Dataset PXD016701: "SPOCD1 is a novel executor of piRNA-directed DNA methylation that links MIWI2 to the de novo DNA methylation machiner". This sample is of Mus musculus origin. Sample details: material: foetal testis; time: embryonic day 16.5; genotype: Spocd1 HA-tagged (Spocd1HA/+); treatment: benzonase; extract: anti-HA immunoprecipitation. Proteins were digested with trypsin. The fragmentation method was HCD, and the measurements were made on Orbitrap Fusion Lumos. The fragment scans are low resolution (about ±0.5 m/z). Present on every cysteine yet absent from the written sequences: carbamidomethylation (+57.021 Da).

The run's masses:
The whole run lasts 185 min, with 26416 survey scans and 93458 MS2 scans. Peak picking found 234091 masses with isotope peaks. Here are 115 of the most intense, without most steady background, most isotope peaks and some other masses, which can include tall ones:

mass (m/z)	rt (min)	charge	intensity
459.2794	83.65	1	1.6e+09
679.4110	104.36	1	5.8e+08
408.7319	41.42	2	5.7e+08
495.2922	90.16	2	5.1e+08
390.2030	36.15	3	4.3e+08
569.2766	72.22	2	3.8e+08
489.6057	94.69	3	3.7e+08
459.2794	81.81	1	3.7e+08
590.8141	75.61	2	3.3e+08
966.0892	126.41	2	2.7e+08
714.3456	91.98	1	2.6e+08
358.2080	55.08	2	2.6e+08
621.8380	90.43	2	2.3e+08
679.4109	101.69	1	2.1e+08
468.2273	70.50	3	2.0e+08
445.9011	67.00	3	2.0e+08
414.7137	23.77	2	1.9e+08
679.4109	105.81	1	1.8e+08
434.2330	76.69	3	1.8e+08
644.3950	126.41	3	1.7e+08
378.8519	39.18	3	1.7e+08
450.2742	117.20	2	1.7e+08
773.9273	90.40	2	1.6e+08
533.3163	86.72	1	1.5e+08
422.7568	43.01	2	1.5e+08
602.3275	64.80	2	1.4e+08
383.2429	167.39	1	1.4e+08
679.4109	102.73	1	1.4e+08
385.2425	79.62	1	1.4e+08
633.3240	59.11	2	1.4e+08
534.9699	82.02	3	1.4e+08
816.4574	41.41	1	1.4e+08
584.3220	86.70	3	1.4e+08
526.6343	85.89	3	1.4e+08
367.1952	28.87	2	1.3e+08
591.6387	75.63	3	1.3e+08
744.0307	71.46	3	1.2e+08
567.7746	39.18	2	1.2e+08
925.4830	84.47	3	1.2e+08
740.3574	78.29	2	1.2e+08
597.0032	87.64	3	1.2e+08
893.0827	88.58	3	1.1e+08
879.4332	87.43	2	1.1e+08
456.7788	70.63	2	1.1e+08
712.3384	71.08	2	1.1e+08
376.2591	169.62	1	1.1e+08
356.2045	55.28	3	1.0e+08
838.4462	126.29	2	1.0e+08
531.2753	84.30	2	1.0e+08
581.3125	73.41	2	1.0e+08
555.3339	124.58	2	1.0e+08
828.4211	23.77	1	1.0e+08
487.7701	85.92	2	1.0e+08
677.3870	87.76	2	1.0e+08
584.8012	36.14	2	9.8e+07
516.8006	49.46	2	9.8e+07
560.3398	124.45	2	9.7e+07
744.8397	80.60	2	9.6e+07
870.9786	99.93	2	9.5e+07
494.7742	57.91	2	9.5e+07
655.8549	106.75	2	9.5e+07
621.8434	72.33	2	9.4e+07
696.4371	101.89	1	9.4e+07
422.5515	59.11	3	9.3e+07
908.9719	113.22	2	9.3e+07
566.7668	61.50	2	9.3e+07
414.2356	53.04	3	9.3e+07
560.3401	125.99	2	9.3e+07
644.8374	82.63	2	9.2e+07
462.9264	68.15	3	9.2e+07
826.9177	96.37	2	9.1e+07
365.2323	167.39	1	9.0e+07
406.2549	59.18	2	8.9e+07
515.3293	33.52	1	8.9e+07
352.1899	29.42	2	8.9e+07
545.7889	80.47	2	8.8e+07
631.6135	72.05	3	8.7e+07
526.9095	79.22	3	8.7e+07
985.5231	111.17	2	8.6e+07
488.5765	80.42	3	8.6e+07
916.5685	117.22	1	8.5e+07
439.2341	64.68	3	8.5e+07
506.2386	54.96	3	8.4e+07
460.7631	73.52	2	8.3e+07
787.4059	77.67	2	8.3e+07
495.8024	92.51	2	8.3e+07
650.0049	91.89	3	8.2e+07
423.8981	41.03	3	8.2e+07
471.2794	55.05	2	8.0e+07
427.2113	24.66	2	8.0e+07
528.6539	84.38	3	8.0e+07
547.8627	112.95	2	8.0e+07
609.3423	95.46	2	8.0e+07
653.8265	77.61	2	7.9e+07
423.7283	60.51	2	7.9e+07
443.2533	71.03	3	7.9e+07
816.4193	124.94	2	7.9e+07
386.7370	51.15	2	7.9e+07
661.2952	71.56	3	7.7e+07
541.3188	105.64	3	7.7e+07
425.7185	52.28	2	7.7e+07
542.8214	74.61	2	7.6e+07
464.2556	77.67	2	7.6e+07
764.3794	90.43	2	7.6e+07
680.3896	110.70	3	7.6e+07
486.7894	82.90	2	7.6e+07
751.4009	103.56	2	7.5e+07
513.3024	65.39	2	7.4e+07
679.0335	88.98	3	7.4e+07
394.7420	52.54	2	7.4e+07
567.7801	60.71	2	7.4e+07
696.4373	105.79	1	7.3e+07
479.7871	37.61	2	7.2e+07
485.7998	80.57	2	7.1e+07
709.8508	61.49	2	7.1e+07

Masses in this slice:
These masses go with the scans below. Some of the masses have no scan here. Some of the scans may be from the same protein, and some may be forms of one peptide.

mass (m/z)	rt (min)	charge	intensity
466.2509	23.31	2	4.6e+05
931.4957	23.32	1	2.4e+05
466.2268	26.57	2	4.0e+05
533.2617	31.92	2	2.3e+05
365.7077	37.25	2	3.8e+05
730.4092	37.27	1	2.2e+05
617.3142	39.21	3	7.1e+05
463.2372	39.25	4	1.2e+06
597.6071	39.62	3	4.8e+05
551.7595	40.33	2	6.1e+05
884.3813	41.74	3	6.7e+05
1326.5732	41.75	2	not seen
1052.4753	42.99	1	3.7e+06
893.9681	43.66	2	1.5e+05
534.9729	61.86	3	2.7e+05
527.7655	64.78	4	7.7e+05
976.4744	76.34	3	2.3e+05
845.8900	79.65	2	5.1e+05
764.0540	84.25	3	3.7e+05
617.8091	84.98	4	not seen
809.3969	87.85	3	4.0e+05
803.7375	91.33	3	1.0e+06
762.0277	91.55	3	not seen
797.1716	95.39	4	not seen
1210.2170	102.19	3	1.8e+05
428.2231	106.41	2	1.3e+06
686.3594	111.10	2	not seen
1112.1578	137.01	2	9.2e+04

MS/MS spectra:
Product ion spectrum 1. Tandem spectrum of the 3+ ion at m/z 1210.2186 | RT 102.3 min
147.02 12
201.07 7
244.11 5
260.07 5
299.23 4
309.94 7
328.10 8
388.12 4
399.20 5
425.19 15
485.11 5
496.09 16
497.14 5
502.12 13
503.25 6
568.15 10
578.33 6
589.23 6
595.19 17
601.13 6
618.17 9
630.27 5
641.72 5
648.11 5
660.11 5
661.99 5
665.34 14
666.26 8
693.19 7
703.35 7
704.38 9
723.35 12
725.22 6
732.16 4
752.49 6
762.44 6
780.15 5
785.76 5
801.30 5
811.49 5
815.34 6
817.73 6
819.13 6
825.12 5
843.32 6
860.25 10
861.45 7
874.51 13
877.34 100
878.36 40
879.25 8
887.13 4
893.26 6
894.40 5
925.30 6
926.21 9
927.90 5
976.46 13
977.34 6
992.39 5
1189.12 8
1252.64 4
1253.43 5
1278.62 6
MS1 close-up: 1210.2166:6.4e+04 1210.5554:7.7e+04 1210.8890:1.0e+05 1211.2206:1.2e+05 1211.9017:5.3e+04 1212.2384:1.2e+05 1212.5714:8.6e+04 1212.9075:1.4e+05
Proposed peptides: {"GTSVM(+15.99)VTHYFLPPDDAVQSDDDSGTVPDYNQLK with an M+1 precursor": "probable"}
Source protein: Host cell factor 1 (Hcfc1, Q61191)
Ion assignments: 877.34 y7, 878.36 y7 isotope, 665.34 y5, 502.12 y4, 874.51 b16++, 976.46 y8, 147.02 y1, 860.25 y7-NH3, 568.15 y10++, 503.25 y4 isotope, 977.34 y8 isotope, 992.39 b9, 801.30 a8, 260.07 y2, 1252.64 b11, 388.12 y3

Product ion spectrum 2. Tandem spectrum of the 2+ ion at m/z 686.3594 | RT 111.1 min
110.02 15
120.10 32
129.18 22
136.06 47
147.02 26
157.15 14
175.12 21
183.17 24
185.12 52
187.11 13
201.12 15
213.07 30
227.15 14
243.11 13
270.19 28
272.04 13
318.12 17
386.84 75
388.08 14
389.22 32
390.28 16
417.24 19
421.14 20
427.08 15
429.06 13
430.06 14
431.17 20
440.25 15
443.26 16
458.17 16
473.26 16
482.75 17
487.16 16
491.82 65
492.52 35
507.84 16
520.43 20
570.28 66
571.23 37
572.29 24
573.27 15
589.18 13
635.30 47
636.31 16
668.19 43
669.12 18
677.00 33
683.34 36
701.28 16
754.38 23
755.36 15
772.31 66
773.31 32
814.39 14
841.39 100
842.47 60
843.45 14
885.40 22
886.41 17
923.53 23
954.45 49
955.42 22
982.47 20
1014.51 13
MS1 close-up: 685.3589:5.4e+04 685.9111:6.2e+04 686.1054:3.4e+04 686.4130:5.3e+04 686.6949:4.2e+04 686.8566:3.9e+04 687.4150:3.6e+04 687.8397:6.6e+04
Proposed peptides: {"QLDELLENLER": "uncertain"}
Source protein: Cilia- and flagella-associated protein 100 (Cfap100, Q80VN0), if the peptide is right
Ion assignments: 841.39 b7, 842.47 b7 isotope, 677.00 precursor-H2O++, 175.12 y1, 417.24 y3, 458.17 a4, 157.15 y1-H2O

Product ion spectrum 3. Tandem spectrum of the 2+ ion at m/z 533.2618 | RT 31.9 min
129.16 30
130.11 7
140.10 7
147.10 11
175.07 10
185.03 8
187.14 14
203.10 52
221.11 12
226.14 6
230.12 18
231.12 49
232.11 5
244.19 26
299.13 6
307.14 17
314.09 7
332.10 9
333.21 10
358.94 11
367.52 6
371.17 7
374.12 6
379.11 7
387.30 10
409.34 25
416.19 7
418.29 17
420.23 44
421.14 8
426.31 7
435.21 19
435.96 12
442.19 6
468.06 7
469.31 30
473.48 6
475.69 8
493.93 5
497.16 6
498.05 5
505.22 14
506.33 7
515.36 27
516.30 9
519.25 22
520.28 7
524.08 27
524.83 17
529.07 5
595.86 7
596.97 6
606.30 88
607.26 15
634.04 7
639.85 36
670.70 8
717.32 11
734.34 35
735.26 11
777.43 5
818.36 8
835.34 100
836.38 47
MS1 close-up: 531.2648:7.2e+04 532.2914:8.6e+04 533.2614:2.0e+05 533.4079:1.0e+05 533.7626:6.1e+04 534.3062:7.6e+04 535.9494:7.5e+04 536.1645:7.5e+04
Proposed peptides: {"TETQSVSGTR": "secure"}
Source protein: G-protein coupled receptor-associated sorting protein 2 (Gprasp2, Q8BUY8)
Ion assignments: 835.34 y8, 606.30 y6, 203.10 a2, 231.12 b2, 836.38 y8 isotope, 420.23 y4, 734.34 y7, 524.08 precursor-H2O++, 519.25 y5, 418.29 y8++, 607.26 y6 isotope, 735.26 y7 isotope, 717.32 y7-NH3, 333.21 y3, 175.07 y1, 332.10 b3, 421.14 y4 isotope, 818.36 y8-NH3, 314.09 b3-H2O, 520.28 y5 isotope, 442.19 b4-H2O

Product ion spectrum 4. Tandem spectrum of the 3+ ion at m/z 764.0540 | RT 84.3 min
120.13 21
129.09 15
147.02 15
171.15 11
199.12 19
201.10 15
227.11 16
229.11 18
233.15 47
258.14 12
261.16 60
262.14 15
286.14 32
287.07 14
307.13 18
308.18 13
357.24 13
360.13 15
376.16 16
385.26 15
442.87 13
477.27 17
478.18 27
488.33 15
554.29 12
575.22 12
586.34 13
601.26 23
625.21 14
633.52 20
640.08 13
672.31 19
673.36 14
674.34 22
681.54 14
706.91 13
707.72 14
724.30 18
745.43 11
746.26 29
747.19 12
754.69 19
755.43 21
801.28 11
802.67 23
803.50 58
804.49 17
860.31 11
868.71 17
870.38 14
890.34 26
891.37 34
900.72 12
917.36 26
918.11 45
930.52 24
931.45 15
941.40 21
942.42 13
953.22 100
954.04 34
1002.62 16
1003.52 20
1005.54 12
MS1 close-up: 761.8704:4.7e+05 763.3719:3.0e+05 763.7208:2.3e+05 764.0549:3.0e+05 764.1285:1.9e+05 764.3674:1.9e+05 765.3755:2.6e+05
Proposed peptides: {"ADVVANDAGDRVTPAIVAYSER with an M+1 precursor": "probable"}
Source protein: Heat shock 70 kDa protein 14 (Hspa14, Q99M31)
Ion assignments: 953.22 y18++, 891.37 y8-NH3, 286.14 b3, 917.36 y17++, 724.30 y6, 868.71 b18++, 1002.62 y19++, 385.26 b4, 681.54 y12++, 625.21 y5, 258.14 a3, 1005.54 y9, 554.29 y4

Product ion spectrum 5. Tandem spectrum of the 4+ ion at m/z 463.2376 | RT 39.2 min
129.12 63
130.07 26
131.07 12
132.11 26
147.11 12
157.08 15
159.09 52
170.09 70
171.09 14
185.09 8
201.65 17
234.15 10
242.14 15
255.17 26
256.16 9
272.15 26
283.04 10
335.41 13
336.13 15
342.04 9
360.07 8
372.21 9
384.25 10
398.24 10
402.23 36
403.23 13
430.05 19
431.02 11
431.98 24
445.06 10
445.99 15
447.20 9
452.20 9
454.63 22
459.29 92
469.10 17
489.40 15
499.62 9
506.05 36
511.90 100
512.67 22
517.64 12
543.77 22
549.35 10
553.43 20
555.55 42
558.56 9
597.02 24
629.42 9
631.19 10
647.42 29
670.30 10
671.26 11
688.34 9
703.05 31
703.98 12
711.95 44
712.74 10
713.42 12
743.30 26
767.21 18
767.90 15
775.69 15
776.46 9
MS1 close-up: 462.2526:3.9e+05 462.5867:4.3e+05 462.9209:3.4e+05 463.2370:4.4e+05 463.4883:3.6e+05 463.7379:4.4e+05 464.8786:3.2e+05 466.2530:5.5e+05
Proposed peptides: {"WLQETSKDSSGTKPASK": "secure"}
Source protein: Host cell factor 1 (Hcfc1, Q61191)
Ion assignments: 129.12 y1-H2O, 159.09 W immonium, 711.95 y14++, 555.55 y16+++, 402.23 y4, 647.42 y13++, 272.15 a2, 431.98 y9++ or y13+++, 597.02 y12++, 553.43 y11++, 489.40 y10++, 403.23 y4 isotope, 147.11 y1, 234.15 y2, 631.19 y6, 384.25 y4-H2O, 688.34 y7

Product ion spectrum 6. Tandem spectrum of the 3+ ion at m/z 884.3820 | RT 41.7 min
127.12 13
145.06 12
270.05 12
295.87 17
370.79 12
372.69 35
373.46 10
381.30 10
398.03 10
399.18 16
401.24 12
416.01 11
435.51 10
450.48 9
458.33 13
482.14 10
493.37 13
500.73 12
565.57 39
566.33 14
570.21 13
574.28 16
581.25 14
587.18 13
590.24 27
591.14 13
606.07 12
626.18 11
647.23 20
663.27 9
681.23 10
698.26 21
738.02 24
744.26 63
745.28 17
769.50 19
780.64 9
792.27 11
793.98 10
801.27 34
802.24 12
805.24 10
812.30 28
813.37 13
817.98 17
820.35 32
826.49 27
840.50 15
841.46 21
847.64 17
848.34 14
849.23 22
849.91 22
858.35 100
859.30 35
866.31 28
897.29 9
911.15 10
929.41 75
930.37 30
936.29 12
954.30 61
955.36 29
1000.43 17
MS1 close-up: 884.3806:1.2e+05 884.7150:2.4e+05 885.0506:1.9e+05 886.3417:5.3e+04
Proposed peptides: {"ASHGEGSGEAAPDGEGNQAAGGPGPGSSSR": "probable"}
Source protein: Flt3-interacting zinc finger protein 1 (Fiz1, Q9WTJ4)
Ion assignments: 858.35 y10, 929.41 y11, 744.26 y8, 954.30 b11 or b22++, 372.69 y8++, 859.30 y10 isotope, 801.27 y9, 930.37 y11 isotope, 812.30 b9, 590.24 y6, 826.49 b18++, 849.23 y19++, 647.23 y7, 1000.43 y12, 745.28 y8 isotope, 813.37 b9 isotope, 591.14 y6 isotope, 500.73 y12++, 802.24 y9 isotope, 936.29 b11-H2O, 401.24 y9++, 270.05 b6++, 626.18 b7, 482.14 b5, 897.29 b20++

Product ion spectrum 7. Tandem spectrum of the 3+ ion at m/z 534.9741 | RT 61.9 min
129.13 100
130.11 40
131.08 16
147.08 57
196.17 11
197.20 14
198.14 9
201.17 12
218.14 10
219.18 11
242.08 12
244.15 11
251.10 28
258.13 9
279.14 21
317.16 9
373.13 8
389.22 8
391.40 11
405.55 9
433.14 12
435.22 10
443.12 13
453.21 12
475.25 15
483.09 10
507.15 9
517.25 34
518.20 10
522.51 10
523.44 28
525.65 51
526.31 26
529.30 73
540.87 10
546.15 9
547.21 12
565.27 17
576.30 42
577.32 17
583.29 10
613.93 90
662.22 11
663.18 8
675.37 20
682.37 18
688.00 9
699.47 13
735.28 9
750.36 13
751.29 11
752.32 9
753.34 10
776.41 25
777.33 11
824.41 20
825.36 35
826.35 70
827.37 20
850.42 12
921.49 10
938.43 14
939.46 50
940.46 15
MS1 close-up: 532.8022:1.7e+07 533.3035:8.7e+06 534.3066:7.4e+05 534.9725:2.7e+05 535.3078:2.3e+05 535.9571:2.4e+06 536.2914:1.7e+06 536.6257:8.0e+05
Proposed peptides: {"QTLKEVQTVTSIQK": "probable"}
Source protein: Ribosome quality control complex subunit NEMF (Nemf, Q8CCP0)
Ion assignments: 129.13 y1-H2O, 529.30 precursor-H2O+++, 147.08 y1, 576.30 y5, 776.41 y7, 675.37 y6, 682.37 b6-NH3, 565.27 b10++, 577.32 y5 isotope, 475.25 y4, 699.47 b6, 453.21 b4-H2O or y8++, 777.33 y7 isotope, 583.29 b5-NH3, 258.13 y2-NH3, 389.22 y7++

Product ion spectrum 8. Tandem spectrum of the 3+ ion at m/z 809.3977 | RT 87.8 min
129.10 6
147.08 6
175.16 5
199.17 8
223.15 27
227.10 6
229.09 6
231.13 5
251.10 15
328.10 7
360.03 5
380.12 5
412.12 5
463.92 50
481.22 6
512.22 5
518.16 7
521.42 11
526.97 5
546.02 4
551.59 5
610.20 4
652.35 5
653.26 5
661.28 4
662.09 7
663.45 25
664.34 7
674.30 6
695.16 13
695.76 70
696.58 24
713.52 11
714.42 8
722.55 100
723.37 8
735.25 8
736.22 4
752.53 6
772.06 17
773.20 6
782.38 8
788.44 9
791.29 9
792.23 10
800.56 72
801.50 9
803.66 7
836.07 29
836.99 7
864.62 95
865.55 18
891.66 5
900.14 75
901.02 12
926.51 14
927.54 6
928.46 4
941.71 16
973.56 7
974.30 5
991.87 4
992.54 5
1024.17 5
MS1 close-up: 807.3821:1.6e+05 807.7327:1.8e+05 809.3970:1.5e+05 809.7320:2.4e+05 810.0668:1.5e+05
Proposed peptides: {"SYETM(+15.99)AGAGVPFSAN(+0.98)GRPLASGIR": "secure"}
Source protein: Metastasis-associated protein MTA2 (Mta2, Q9R190)
Ion assignments: 722.55 y14++, 864.62 y18++, 900.14 y19++, 800.56 y16++, 463.92 y9++, 836.07 y17++, 223.15 a2, 772.06 y15++, 251.10 b2, 926.51 y9, 713.52 y7, 521.42 y10++, 973.56 y20++, 481.22 b4, 927.54 y9 isotope, 380.12 b3, 175.16 y1, 1024.17 y21++, 610.20 b5-H2O

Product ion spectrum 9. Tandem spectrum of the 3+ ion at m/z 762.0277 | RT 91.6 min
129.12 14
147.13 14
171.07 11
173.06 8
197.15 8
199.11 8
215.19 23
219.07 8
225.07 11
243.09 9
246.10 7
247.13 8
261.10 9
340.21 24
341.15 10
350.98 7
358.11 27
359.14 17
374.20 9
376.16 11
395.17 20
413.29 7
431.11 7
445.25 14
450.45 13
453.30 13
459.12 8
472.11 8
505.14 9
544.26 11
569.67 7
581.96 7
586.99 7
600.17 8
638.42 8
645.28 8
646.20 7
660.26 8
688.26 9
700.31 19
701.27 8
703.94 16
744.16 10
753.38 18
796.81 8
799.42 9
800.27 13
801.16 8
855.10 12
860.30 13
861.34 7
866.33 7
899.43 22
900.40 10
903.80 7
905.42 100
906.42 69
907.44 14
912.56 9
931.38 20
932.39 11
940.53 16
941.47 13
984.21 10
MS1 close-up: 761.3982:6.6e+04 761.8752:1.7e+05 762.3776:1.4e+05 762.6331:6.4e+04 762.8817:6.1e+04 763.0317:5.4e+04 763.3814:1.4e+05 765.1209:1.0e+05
Proposed peptides: {"ESTSGDDSVMIECSAKDILVK": "secure"}
Source protein: Heat shock 70 kDa protein 14 (Hspa14, Q99M31)
Ion assignments: 753.38 y13++, 703.94 y12++, 940.53 y17++, 129.12 y1-H2O, 147.13 y1, 860.30 b9-H2O, 984.21 y18++, 505.14 b10++, 199.11 b2-H2O, 638.42 y11++, 796.81 y14++, 861.34 b9-H2O isotope, 246.10 y2, 581.96 y10++

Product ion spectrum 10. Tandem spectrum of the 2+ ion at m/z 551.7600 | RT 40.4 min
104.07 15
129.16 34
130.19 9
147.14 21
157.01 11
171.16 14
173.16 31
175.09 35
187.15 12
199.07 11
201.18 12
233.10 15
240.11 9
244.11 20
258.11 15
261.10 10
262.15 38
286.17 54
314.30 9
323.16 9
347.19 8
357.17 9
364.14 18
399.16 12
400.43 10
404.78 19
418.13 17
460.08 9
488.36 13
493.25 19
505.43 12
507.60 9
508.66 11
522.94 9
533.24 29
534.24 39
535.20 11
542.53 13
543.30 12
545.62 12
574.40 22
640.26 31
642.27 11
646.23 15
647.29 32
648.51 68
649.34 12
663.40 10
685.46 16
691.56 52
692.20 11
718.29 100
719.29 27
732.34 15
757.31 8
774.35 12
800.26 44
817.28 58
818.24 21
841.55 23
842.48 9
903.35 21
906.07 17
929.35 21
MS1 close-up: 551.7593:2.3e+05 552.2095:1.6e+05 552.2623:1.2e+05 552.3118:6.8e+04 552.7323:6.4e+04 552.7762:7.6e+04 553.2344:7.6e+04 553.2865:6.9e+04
Proposed peptides: {"ADVVANDAGDR": "secure"}
Source protein: Heat shock 70 kDa protein 14 (Hspa14, Q99M31)
Ion assignments: 718.29 y7, 817.28 y8, 286.17 b3, 175.09 y1, 647.29 y6, 533.24 y5, 719.29 y7 isotope, 818.24 y8 isotope, 418.13 y4, 685.46 b7, 258.11 a3, 187.15 b2, 357.17 a4, 347.19 y3

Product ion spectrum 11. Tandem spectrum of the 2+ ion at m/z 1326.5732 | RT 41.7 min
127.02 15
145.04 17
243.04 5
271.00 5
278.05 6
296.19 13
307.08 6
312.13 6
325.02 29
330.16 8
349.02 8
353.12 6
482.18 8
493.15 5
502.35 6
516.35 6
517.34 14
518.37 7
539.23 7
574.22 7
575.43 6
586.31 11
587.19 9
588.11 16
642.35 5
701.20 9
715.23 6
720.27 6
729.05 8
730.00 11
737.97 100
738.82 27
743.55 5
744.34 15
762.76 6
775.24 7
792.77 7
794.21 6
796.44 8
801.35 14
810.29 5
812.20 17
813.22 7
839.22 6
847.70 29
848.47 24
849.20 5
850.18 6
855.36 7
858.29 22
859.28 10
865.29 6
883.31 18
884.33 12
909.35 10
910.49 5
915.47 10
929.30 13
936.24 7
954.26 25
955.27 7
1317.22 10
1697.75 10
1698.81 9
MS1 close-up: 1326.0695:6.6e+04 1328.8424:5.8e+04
Proposed peptides: {"ASHGEGSGEAAPDGEGNQAAGGPGPGSSSR with an M+1 precursor": "secure"}
Source protein: Flt3-interacting zinc finger protein 1 (Fiz1, Q9WTJ4)
Ion assignments: 325.02 a4, 954.26 b11, 858.29 y10, 883.31 b10, 812.20 b9, 744.34 y8, 801.35 y9, 929.30 y11, 296.19 b3, 884.33 b10 isotope, 859.28 y10 isotope, 1697.75 y19, 1317.22 precursor-H2O++, 1698.81 y19 isotope, 349.02 y3, 482.18 b5, 855.36 a10, 955.27 b11 isotope, 813.22 b9 isotope, 936.24 b11-H2O, 539.23 b6, 794.21 b9-H2O, 278.05 b3-H2O, 865.29 b10-H2O, 353.12 b4, 743.55 y17++, 493.15 y5, 849.20 y19++

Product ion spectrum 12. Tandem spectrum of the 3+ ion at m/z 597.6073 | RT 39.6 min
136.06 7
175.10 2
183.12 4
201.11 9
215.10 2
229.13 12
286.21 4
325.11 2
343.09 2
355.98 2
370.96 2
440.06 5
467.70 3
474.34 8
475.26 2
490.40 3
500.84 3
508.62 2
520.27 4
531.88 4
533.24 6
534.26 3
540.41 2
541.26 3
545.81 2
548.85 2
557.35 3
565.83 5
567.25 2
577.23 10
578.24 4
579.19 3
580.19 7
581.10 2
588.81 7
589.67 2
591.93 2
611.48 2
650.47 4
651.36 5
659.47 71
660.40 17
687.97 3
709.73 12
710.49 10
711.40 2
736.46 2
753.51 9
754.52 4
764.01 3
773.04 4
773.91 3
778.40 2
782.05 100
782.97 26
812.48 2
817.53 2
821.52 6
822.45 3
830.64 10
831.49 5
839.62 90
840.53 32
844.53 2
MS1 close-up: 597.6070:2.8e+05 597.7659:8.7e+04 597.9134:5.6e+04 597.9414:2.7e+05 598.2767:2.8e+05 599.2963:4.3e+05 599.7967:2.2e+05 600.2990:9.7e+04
Proposed peptides: {"IDGSTPSADREAQCQR": "secure"}
Source protein: SWI/SNF-related matrix-associated actin-dependent regulator of chromatin subfamily A-like protein 1 (Smarcal1, Q8BJL0)
Ion assignments: 782.05 y14++, 839.62 y15++, 659.47 y11++, 229.13 b2, 709.73 y12++, 830.64 y15-H2O++, 753.51 y13++, 201.11 a2, 474.34 b5 or y7++, 531.88 y8++, 500.84 b10++, 175.10 y1, 567.25 y9++

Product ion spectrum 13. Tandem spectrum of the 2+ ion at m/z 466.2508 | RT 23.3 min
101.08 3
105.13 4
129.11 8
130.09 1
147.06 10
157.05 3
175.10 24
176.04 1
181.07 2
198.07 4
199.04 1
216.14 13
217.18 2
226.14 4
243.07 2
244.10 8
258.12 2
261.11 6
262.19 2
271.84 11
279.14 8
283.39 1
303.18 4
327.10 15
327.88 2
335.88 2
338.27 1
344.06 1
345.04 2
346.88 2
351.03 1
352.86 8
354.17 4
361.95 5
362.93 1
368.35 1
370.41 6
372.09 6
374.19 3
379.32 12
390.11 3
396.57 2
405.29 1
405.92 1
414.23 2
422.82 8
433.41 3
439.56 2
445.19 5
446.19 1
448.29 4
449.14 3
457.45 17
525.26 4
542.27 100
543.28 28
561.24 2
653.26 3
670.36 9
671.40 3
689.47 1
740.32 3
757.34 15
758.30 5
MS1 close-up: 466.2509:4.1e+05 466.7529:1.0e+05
Proposed peptides: {"SSSQPAAKR": "secure"}
Source protein: Metastasis-associated protein MTA2 (Mta2, Q9R190)
Ion assignments: 542.27 y5, 543.28 y5 isotope, 175.10 y1 or b2, 457.45 precursor-H2O++, 757.34 b8 or y7, 379.32 y7++ or b8++, 271.84 y5++, 147.06 a2, 670.36 y6, 244.10 b3-H2O, 422.82 y8++, 372.09 b4-H2O, 445.19 y4, 525.26 y5-NH3, 303.18 y2, 653.26 y6-NH3, 390.11 b4, 671.40 y6 isotope, 374.19 y3, 446.19 y4 isotope

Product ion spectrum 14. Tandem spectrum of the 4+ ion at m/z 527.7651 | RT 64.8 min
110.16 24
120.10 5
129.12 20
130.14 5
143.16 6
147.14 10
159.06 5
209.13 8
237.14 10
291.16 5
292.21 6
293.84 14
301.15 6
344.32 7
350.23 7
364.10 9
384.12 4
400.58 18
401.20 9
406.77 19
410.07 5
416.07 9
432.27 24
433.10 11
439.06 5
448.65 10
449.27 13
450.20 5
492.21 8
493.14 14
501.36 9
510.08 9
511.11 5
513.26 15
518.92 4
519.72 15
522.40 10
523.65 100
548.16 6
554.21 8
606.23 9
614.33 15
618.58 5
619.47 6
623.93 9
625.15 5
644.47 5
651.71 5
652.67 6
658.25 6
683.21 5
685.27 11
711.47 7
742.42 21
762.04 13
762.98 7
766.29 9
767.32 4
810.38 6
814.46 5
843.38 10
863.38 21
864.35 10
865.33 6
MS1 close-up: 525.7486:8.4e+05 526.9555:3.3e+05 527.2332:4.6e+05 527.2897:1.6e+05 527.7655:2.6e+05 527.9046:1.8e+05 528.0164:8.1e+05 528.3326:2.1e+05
Proposed peptides: {"HVLVHTGEKPFPCLECGK": "secure"}
Source protein: Flt3-interacting zinc finger protein 1 (Fiz1, Q9WTJ4)
Ion assignments: 523.65 precursor-H2O++++, 432.27 y7++ or b4-NH3, 863.38 y7, 129.12 y1-H2O, 614.33 b11-H2O++, 493.14 y4, 293.84 b5++, 449.27 b4, 762.04 y13++, 237.14 b2, 864.35 y7 isotope, 147.14 y1, 501.36 b9++, 606.23 y5, 766.29 y6, 416.07 b11+++, 364.10 y3, 209.13 a2, 344.32 b6++, 350.23 b3, 711.47 y12++, 450.20 b4 isotope, 120.10 F immonium, 767.32 y6 isotope

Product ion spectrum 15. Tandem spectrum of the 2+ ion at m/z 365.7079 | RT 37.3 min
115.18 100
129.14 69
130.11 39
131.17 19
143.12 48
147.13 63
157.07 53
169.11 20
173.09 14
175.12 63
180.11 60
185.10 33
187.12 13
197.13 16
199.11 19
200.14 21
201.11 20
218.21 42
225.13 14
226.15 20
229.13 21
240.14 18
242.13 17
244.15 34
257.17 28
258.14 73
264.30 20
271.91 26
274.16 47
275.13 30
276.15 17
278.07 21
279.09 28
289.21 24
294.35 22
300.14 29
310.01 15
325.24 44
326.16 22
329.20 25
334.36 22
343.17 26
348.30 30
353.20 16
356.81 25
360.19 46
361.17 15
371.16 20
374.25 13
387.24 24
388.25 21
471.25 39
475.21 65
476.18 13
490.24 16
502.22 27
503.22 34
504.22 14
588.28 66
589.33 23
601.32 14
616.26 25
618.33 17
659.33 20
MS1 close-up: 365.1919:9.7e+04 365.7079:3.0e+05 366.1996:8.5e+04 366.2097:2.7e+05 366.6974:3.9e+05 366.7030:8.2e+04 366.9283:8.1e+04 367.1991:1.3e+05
Proposed peptides: {"AALDAAAK": "secure"}
Source protein: SWI/SNF-related matrix-associated actin-dependent regulator of chromatin subfamily A-like protein 1 (Smarcal1, Q8BJL0)
Ion assignments: 115.18 a2, 129.14 y1-H2O, 588.28 y6, 475.21 y5, 147.13 y1, 143.12 b2, 360.19 y4, 218.21 y2, 343.17 y4-NH3 or a4, 356.81 precursor-H2O++, 289.21 y3, 589.33 y6 isotope, 200.14 y2-H2O, 659.33 y7, 371.16 b4, 353.20 b4-H2O, 361.17 y4 isotope, 476.18 y5 isotope

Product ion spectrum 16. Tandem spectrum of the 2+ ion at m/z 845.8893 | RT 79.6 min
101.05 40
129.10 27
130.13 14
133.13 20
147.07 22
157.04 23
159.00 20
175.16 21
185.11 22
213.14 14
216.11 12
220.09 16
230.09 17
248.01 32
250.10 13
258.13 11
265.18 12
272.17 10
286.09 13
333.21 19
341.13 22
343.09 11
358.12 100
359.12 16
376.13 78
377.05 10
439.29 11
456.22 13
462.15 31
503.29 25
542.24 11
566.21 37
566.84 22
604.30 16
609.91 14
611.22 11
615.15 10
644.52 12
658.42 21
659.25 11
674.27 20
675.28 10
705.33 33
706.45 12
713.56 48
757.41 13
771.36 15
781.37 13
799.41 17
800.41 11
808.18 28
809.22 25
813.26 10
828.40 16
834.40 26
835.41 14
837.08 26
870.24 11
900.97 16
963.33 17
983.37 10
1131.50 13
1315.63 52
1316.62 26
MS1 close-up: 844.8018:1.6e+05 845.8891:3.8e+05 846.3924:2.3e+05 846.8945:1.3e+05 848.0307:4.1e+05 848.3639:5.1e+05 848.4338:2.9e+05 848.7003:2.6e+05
Proposed peptides: {"CSQPSPAEETTGLWK": "secure"}
Source protein: SWI/SNF-related matrix-associated actin-dependent regulator of chromatin subfamily A-like protein 1 (Smarcal1, Q8BJL0)
Ion assignments: 358.12 b3-H2O, 376.13 b3, 1315.63 y12, 713.56 y13-H2O++, 566.21 y10++, 705.33 y6, 248.01 b2, 129.10 y1-H2O, 1316.62 y12 isotope, 834.40 y7, 837.08 precursor-H2O++, 503.29 y4, 147.07 y1, 658.42 y12++, 159.00 W immonium, 133.13 a1, 333.21 y2, 963.33 y8, 230.09 b2-H2O, 220.09 a2, 604.30 y5, 609.91 y11++, 835.41 y7 isotope, 456.22 b4-NH3, 1131.50 y10, 706.45 y6 isotope, 542.24 b5-H2O, 377.05 b3 isotope

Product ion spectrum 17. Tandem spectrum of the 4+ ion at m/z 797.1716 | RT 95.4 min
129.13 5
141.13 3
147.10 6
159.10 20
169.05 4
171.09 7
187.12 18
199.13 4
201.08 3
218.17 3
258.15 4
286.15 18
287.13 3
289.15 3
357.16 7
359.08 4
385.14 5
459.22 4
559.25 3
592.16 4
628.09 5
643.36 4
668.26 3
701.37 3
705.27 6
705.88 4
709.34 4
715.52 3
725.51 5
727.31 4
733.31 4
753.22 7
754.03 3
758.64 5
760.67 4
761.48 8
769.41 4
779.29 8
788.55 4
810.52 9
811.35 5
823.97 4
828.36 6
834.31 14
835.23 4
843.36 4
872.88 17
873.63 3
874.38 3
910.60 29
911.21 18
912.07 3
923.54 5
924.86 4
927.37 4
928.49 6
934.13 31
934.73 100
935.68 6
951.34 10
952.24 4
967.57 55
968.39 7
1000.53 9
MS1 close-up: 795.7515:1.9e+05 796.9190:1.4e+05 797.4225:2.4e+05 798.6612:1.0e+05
Proposed peptides: {"ADVVANDAGDRVTPAIVAYSEREQVVGLAAK with an M+1 precursor": "secure"}
Source protein: Heat shock 70 kDa protein 14 (Hspa14, Q99M31)
Ion assignments: 967.57 y28+++, 934.13 y27+++, 910.60 y26+++ or b10-H2O, 159.10 a2, 286.15 b3, 187.12 b2, 872.88 y25+++, 834.31 y24+++, 951.34 y18++, 810.52 y15++ or y23+++, 1000.53 y29+++, 928.49 b10, 147.10 y1, 385.14 b4, 129.13 y1-H2O, 258.15 a3, 459.22 y5, 169.05 b2-H2O, 289.15 y3, 218.17 y2

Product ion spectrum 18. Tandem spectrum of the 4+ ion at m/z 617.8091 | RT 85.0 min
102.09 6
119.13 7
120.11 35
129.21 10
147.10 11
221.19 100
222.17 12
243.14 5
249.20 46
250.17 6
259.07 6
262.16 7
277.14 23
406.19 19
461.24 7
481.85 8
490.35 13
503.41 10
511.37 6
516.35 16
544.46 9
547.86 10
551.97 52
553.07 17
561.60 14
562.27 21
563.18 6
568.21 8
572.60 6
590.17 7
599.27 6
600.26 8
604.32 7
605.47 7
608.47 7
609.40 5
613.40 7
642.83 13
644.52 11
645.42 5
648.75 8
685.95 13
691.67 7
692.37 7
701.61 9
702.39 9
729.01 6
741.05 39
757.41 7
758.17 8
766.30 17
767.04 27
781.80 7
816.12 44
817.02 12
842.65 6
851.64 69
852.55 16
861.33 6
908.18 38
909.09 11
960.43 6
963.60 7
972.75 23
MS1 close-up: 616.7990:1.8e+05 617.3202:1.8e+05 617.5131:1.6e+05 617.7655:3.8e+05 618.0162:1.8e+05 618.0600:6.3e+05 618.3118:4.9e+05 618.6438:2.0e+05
Proposed peptides: {"TFFEELAVEDKQAGEEEKLQK": "secure"}
Source protein: ATP-binding cassette sub-family F member 1 (Abcf1, Q6P542)
Ion assignments: 221.19 a2, 851.64 y15++, 249.20 b2, 816.12 y14++, 741.05 y19+++, 908.18 y16++, 120.11 F immonium, 972.75 y17++, 766.30 y13++, 516.35 y4, 147.10 y1, 644.52 y11++, 129.21 y1-H2O or y2-H2O++, 544.46 y14+++, 960.43 y8

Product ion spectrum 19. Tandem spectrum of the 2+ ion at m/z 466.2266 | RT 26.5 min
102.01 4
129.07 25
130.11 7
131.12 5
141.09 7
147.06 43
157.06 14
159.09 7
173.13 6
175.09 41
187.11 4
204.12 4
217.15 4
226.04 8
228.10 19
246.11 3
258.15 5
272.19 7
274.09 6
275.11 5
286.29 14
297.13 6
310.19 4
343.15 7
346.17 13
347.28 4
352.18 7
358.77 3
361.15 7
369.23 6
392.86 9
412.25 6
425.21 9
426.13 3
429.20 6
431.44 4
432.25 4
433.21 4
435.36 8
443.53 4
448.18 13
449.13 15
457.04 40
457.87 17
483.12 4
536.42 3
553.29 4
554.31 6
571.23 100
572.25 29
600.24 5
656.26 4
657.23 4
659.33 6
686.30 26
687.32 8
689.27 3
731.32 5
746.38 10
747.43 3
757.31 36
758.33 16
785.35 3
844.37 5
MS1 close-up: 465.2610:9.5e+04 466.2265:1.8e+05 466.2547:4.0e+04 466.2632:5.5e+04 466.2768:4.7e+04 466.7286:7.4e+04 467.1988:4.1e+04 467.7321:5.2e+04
Proposed peptides: {"SSADPQAQK": "secure"}
Source protein: Heat shock 70 kDa protein 14 (Hspa14, Q99M31)
Ion assignments: 571.23 y5, 147.06 y1 or a2, 175.09 b2, 457.04 precursor-H2O++, 757.31 y7, 572.25 y5 isotope, 686.30 y6, 129.07 y1-H2O, 228.10 b3-H2O, 758.33 y7 isotope, 286.29 y5++, 157.06 b2-H2O, 346.17 y3, 687.32 y6 isotope, 343.15 b4-H2O, 361.15 b4, 554.31 y5-NH3, 844.37 y8, 275.11 y2, 258.15 y2-NH3, 553.29 y5-H2O, 246.11 b3, 785.35 b8

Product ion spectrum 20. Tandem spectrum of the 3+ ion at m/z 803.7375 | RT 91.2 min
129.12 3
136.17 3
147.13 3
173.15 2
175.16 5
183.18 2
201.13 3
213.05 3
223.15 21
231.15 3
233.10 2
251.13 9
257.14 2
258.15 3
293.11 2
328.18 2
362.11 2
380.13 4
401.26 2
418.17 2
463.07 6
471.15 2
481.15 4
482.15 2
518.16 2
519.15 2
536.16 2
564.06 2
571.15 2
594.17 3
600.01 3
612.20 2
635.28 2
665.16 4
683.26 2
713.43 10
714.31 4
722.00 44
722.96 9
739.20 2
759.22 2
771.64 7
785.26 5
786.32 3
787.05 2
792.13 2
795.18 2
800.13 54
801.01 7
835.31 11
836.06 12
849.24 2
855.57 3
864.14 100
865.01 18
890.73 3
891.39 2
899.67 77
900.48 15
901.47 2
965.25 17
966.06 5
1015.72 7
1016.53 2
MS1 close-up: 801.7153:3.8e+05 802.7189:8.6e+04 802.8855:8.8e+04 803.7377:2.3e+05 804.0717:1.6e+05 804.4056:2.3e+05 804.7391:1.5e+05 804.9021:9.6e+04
Compared with scan 8, this peptide measures about 16.98 Da lighter. The peaks in common include scan 8's b3, b4, y1, y7, y15++, y16++, y18++ and y19++. Moved by the same mass, divided by the ion's charge: scan 8's y20++ to 965.25, y21++ to 1015.72.
Proposed peptides: {"SYETMAGAGVPFSANGRPLASGIR": "secure"}
Source protein: Metastasis-associated protein MTA2 (Mta2, Q9R190)
Ion assignments: 864.14 y18++, 899.67 y19++, 800.13 y16++, 722.00 y14++, 223.15 a2, 965.25 y20++, 835.31 y17++, 713.43 y7, 251.13 b2, 771.64 y15++, 1015.72 y21++, 175.16 y1, 481.15 b4, 380.13 b3, 714.31 y7 isotope, 136.17 Y immonium, 328.18 y3-NH3, 173.15 y3++, 612.20 b5, 482.15 b4 isotope, 683.26 b6

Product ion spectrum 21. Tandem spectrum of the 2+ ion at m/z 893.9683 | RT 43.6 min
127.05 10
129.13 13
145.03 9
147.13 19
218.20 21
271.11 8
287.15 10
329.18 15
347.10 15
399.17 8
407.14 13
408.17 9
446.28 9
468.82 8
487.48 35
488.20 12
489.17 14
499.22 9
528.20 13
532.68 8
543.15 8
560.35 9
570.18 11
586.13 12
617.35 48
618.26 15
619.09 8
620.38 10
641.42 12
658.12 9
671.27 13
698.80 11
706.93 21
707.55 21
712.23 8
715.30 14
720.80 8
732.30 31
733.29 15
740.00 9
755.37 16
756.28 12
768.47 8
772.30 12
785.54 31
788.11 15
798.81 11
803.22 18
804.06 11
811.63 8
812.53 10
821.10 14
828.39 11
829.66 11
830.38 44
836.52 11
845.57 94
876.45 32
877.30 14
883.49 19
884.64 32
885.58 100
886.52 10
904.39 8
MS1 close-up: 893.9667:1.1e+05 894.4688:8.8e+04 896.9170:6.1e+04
Proposed peptides: {"RIEELNKTAN(+0.98)GNVEAK": "probable"}
Source protein: Metastasis-associated protein MTA2 (Mta2, Q9R190) (or a close relative)
Ion assignments: 617.35 y6, 884.64 precursor-H2O++, 785.54 b14++, 732.30 y7, 218.20 y2, 147.13 y1, 883.49 b7, 803.22 y8, 755.37 b6, 329.18 y3-H2O, 618.26 y6 isotope, 733.29 y7 isotope, 347.10 y3, 715.30 y7-NH3, 129.13 a1 or y1-H2O, 528.20 b4, 641.42 b5, 804.06 y8 isotope, 560.35 y5, 446.28 y4, 904.39 y9, 399.17 b3, 543.15 y5-NH3

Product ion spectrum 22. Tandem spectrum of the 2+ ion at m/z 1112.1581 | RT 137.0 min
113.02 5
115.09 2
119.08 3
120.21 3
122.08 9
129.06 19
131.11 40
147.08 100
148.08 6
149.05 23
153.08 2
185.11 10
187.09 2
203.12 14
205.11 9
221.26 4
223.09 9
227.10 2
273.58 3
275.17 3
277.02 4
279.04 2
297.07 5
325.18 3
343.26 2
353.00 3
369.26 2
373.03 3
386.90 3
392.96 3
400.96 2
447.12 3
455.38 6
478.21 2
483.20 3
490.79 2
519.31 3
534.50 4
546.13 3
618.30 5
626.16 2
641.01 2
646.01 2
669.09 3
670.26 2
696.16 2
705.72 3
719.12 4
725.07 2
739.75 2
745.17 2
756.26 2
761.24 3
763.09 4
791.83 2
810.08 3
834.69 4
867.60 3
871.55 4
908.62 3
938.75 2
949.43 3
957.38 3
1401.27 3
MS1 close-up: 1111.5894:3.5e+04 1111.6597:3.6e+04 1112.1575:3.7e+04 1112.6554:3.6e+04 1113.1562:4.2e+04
Proposed peptides: no reliable match

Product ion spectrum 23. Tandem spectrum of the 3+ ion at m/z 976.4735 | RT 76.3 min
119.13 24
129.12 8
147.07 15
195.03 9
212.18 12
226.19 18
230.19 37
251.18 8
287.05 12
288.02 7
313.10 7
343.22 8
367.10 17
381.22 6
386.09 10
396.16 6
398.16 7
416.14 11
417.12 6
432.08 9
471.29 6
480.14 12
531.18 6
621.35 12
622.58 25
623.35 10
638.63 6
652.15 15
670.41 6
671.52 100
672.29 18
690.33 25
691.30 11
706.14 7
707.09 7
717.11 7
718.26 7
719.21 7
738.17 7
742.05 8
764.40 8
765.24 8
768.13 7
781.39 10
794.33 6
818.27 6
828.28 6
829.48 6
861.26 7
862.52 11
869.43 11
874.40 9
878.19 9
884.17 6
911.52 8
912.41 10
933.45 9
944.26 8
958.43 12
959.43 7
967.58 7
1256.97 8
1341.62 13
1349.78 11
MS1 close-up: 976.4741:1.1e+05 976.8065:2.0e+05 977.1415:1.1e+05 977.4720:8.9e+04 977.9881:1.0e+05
Proposed peptides: {"TQGEMSTACPKPNPSPPGASNQPLLGYK": "probable"}
Source protein: SWI/SNF-related matrix-associated actin-dependent regulator of chromatin subfamily A-like protein 1 (Smarcal1, Q8BJL0)
Ion assignments: 671.52 y13++, 230.19 b2, 690.33 y6, 622.58 y18+++ or y12++, 367.10 y3, 147.07 y1, 1341.62 y13, 480.14 y4, 287.05 b3, 1349.78 y26++, 869.43 y17++, 416.14 b4, 691.30 y6 isotope, 933.45 y18++, 1256.97 y24++, 129.12 y1-H2O, 718.26 b7-NH3, 398.16 b4-H2O, 818.27 y7

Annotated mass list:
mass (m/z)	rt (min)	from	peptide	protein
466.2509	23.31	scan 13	SSSQPAAKR	Mta2
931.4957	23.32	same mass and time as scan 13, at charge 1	SSSQPAAKR	Mta2
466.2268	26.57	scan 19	SSADPQAQK	Hspa14
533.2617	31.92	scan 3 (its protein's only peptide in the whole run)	TETQSVSGTR	Gprasp2 (rests on one peptide)
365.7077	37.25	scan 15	AALDAAAK	Smarcal1
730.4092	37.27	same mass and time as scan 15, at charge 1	AALDAAAK	Smarcal1
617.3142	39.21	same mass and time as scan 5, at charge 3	WLQETSKDSSGTKPASK	Hcfc1
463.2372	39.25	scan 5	WLQETSKDSSGTKPASK	Hcfc1
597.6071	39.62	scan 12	IDGSTPSADREAQCQR	Smarcal1
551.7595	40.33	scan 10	ADVVANDAGDR	Hspa14
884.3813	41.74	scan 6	ASHGEGSGEAAPDGEGNQAAGGPGPGSSSR	Fiz1
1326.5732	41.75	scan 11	ASHGEGSGEAAPDGEGNQAAGGPGPGSSSR with an M+1 precursor	Fiz1
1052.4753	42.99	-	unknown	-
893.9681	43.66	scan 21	RIEELNKTAN(+0.98)GNVEAK	Mta2 (or a close relative)
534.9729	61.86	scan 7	QTLKEVQTVTSIQK	Nemf
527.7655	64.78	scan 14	HVLVHTGEKPFPCLECGK	Fiz1
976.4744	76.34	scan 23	TQGEMSTACPKPNPSPPGASNQPLLGYK	Smarcal1
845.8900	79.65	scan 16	CSQPSPAEETTGLWK	Smarcal1
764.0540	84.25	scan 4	ADVVANDAGDRVTPAIVAYSER with an M+1 precursor	Hspa14
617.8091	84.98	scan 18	TFFEELAVEDKQAGEEEKLQK	Abcf1
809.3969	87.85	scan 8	SYETM(+15.99)AGAGVPFSAN(+0.98)GRPLASGIR	Mta2
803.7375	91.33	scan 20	SYETMAGAGVPFSANGRPLASGIR	Mta2
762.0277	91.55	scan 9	ESTSGDDSVMIECSAKDILVK	Hspa14
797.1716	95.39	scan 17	ADVVANDAGDRVTPAIVAYSEREQVVGLAAK with an M+1 precursor	Hspa14
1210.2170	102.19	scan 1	GTSVM(+15.99)VTHYFLPPDDAVQSDDDSGTVPDYNQLK with an M+1 precursor	Hcfc1
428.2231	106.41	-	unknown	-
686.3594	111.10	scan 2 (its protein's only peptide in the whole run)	QLDELLENLER (uncertain)	Cfap100, if the peptide is right (rests on one peptide)
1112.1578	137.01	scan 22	unknown	-

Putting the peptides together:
- Scans 1 and 5: 2 peptides of Host cell factor 1 (Hcfc1, Q61191). These scans cover residues 1830-1862 and 2009-2025 of its 2045 residues.
- Scans 4, 9, 10, 17 and 19: 5 peptides of Heat shock 70 kDa protein 14 (Hspa14, Q99M31). These scans cover residues 23-53, 74-82 and 382-402 of its 509 residues.
- Scans 6, 11 and 14: 2 peptides of Flt3-interacting zinc finger protein 1 (Fiz1, Q9WTJ4). These scans cover residues 384-413 and 436-453 of its 500 residues.
- Scans 8, 13, 20 and 21: 3 peptides of Metastasis-associated protein MTA2 (Mta2, Q9R190). These scans cover residues 26-41 and 561-593 of its 668 residues. 1 of the peptides could also come from a close relative.
- Scans 12, 15, 16 and 23: 4 peptides of SWI/SNF-related matrix-associated actin-dependent regulator of chromatin subfamily A-like protein 1 (Smarcal1, Q8BJL0). These scans cover residues 89-131, 634-641 and 713-728 of its 910 residues.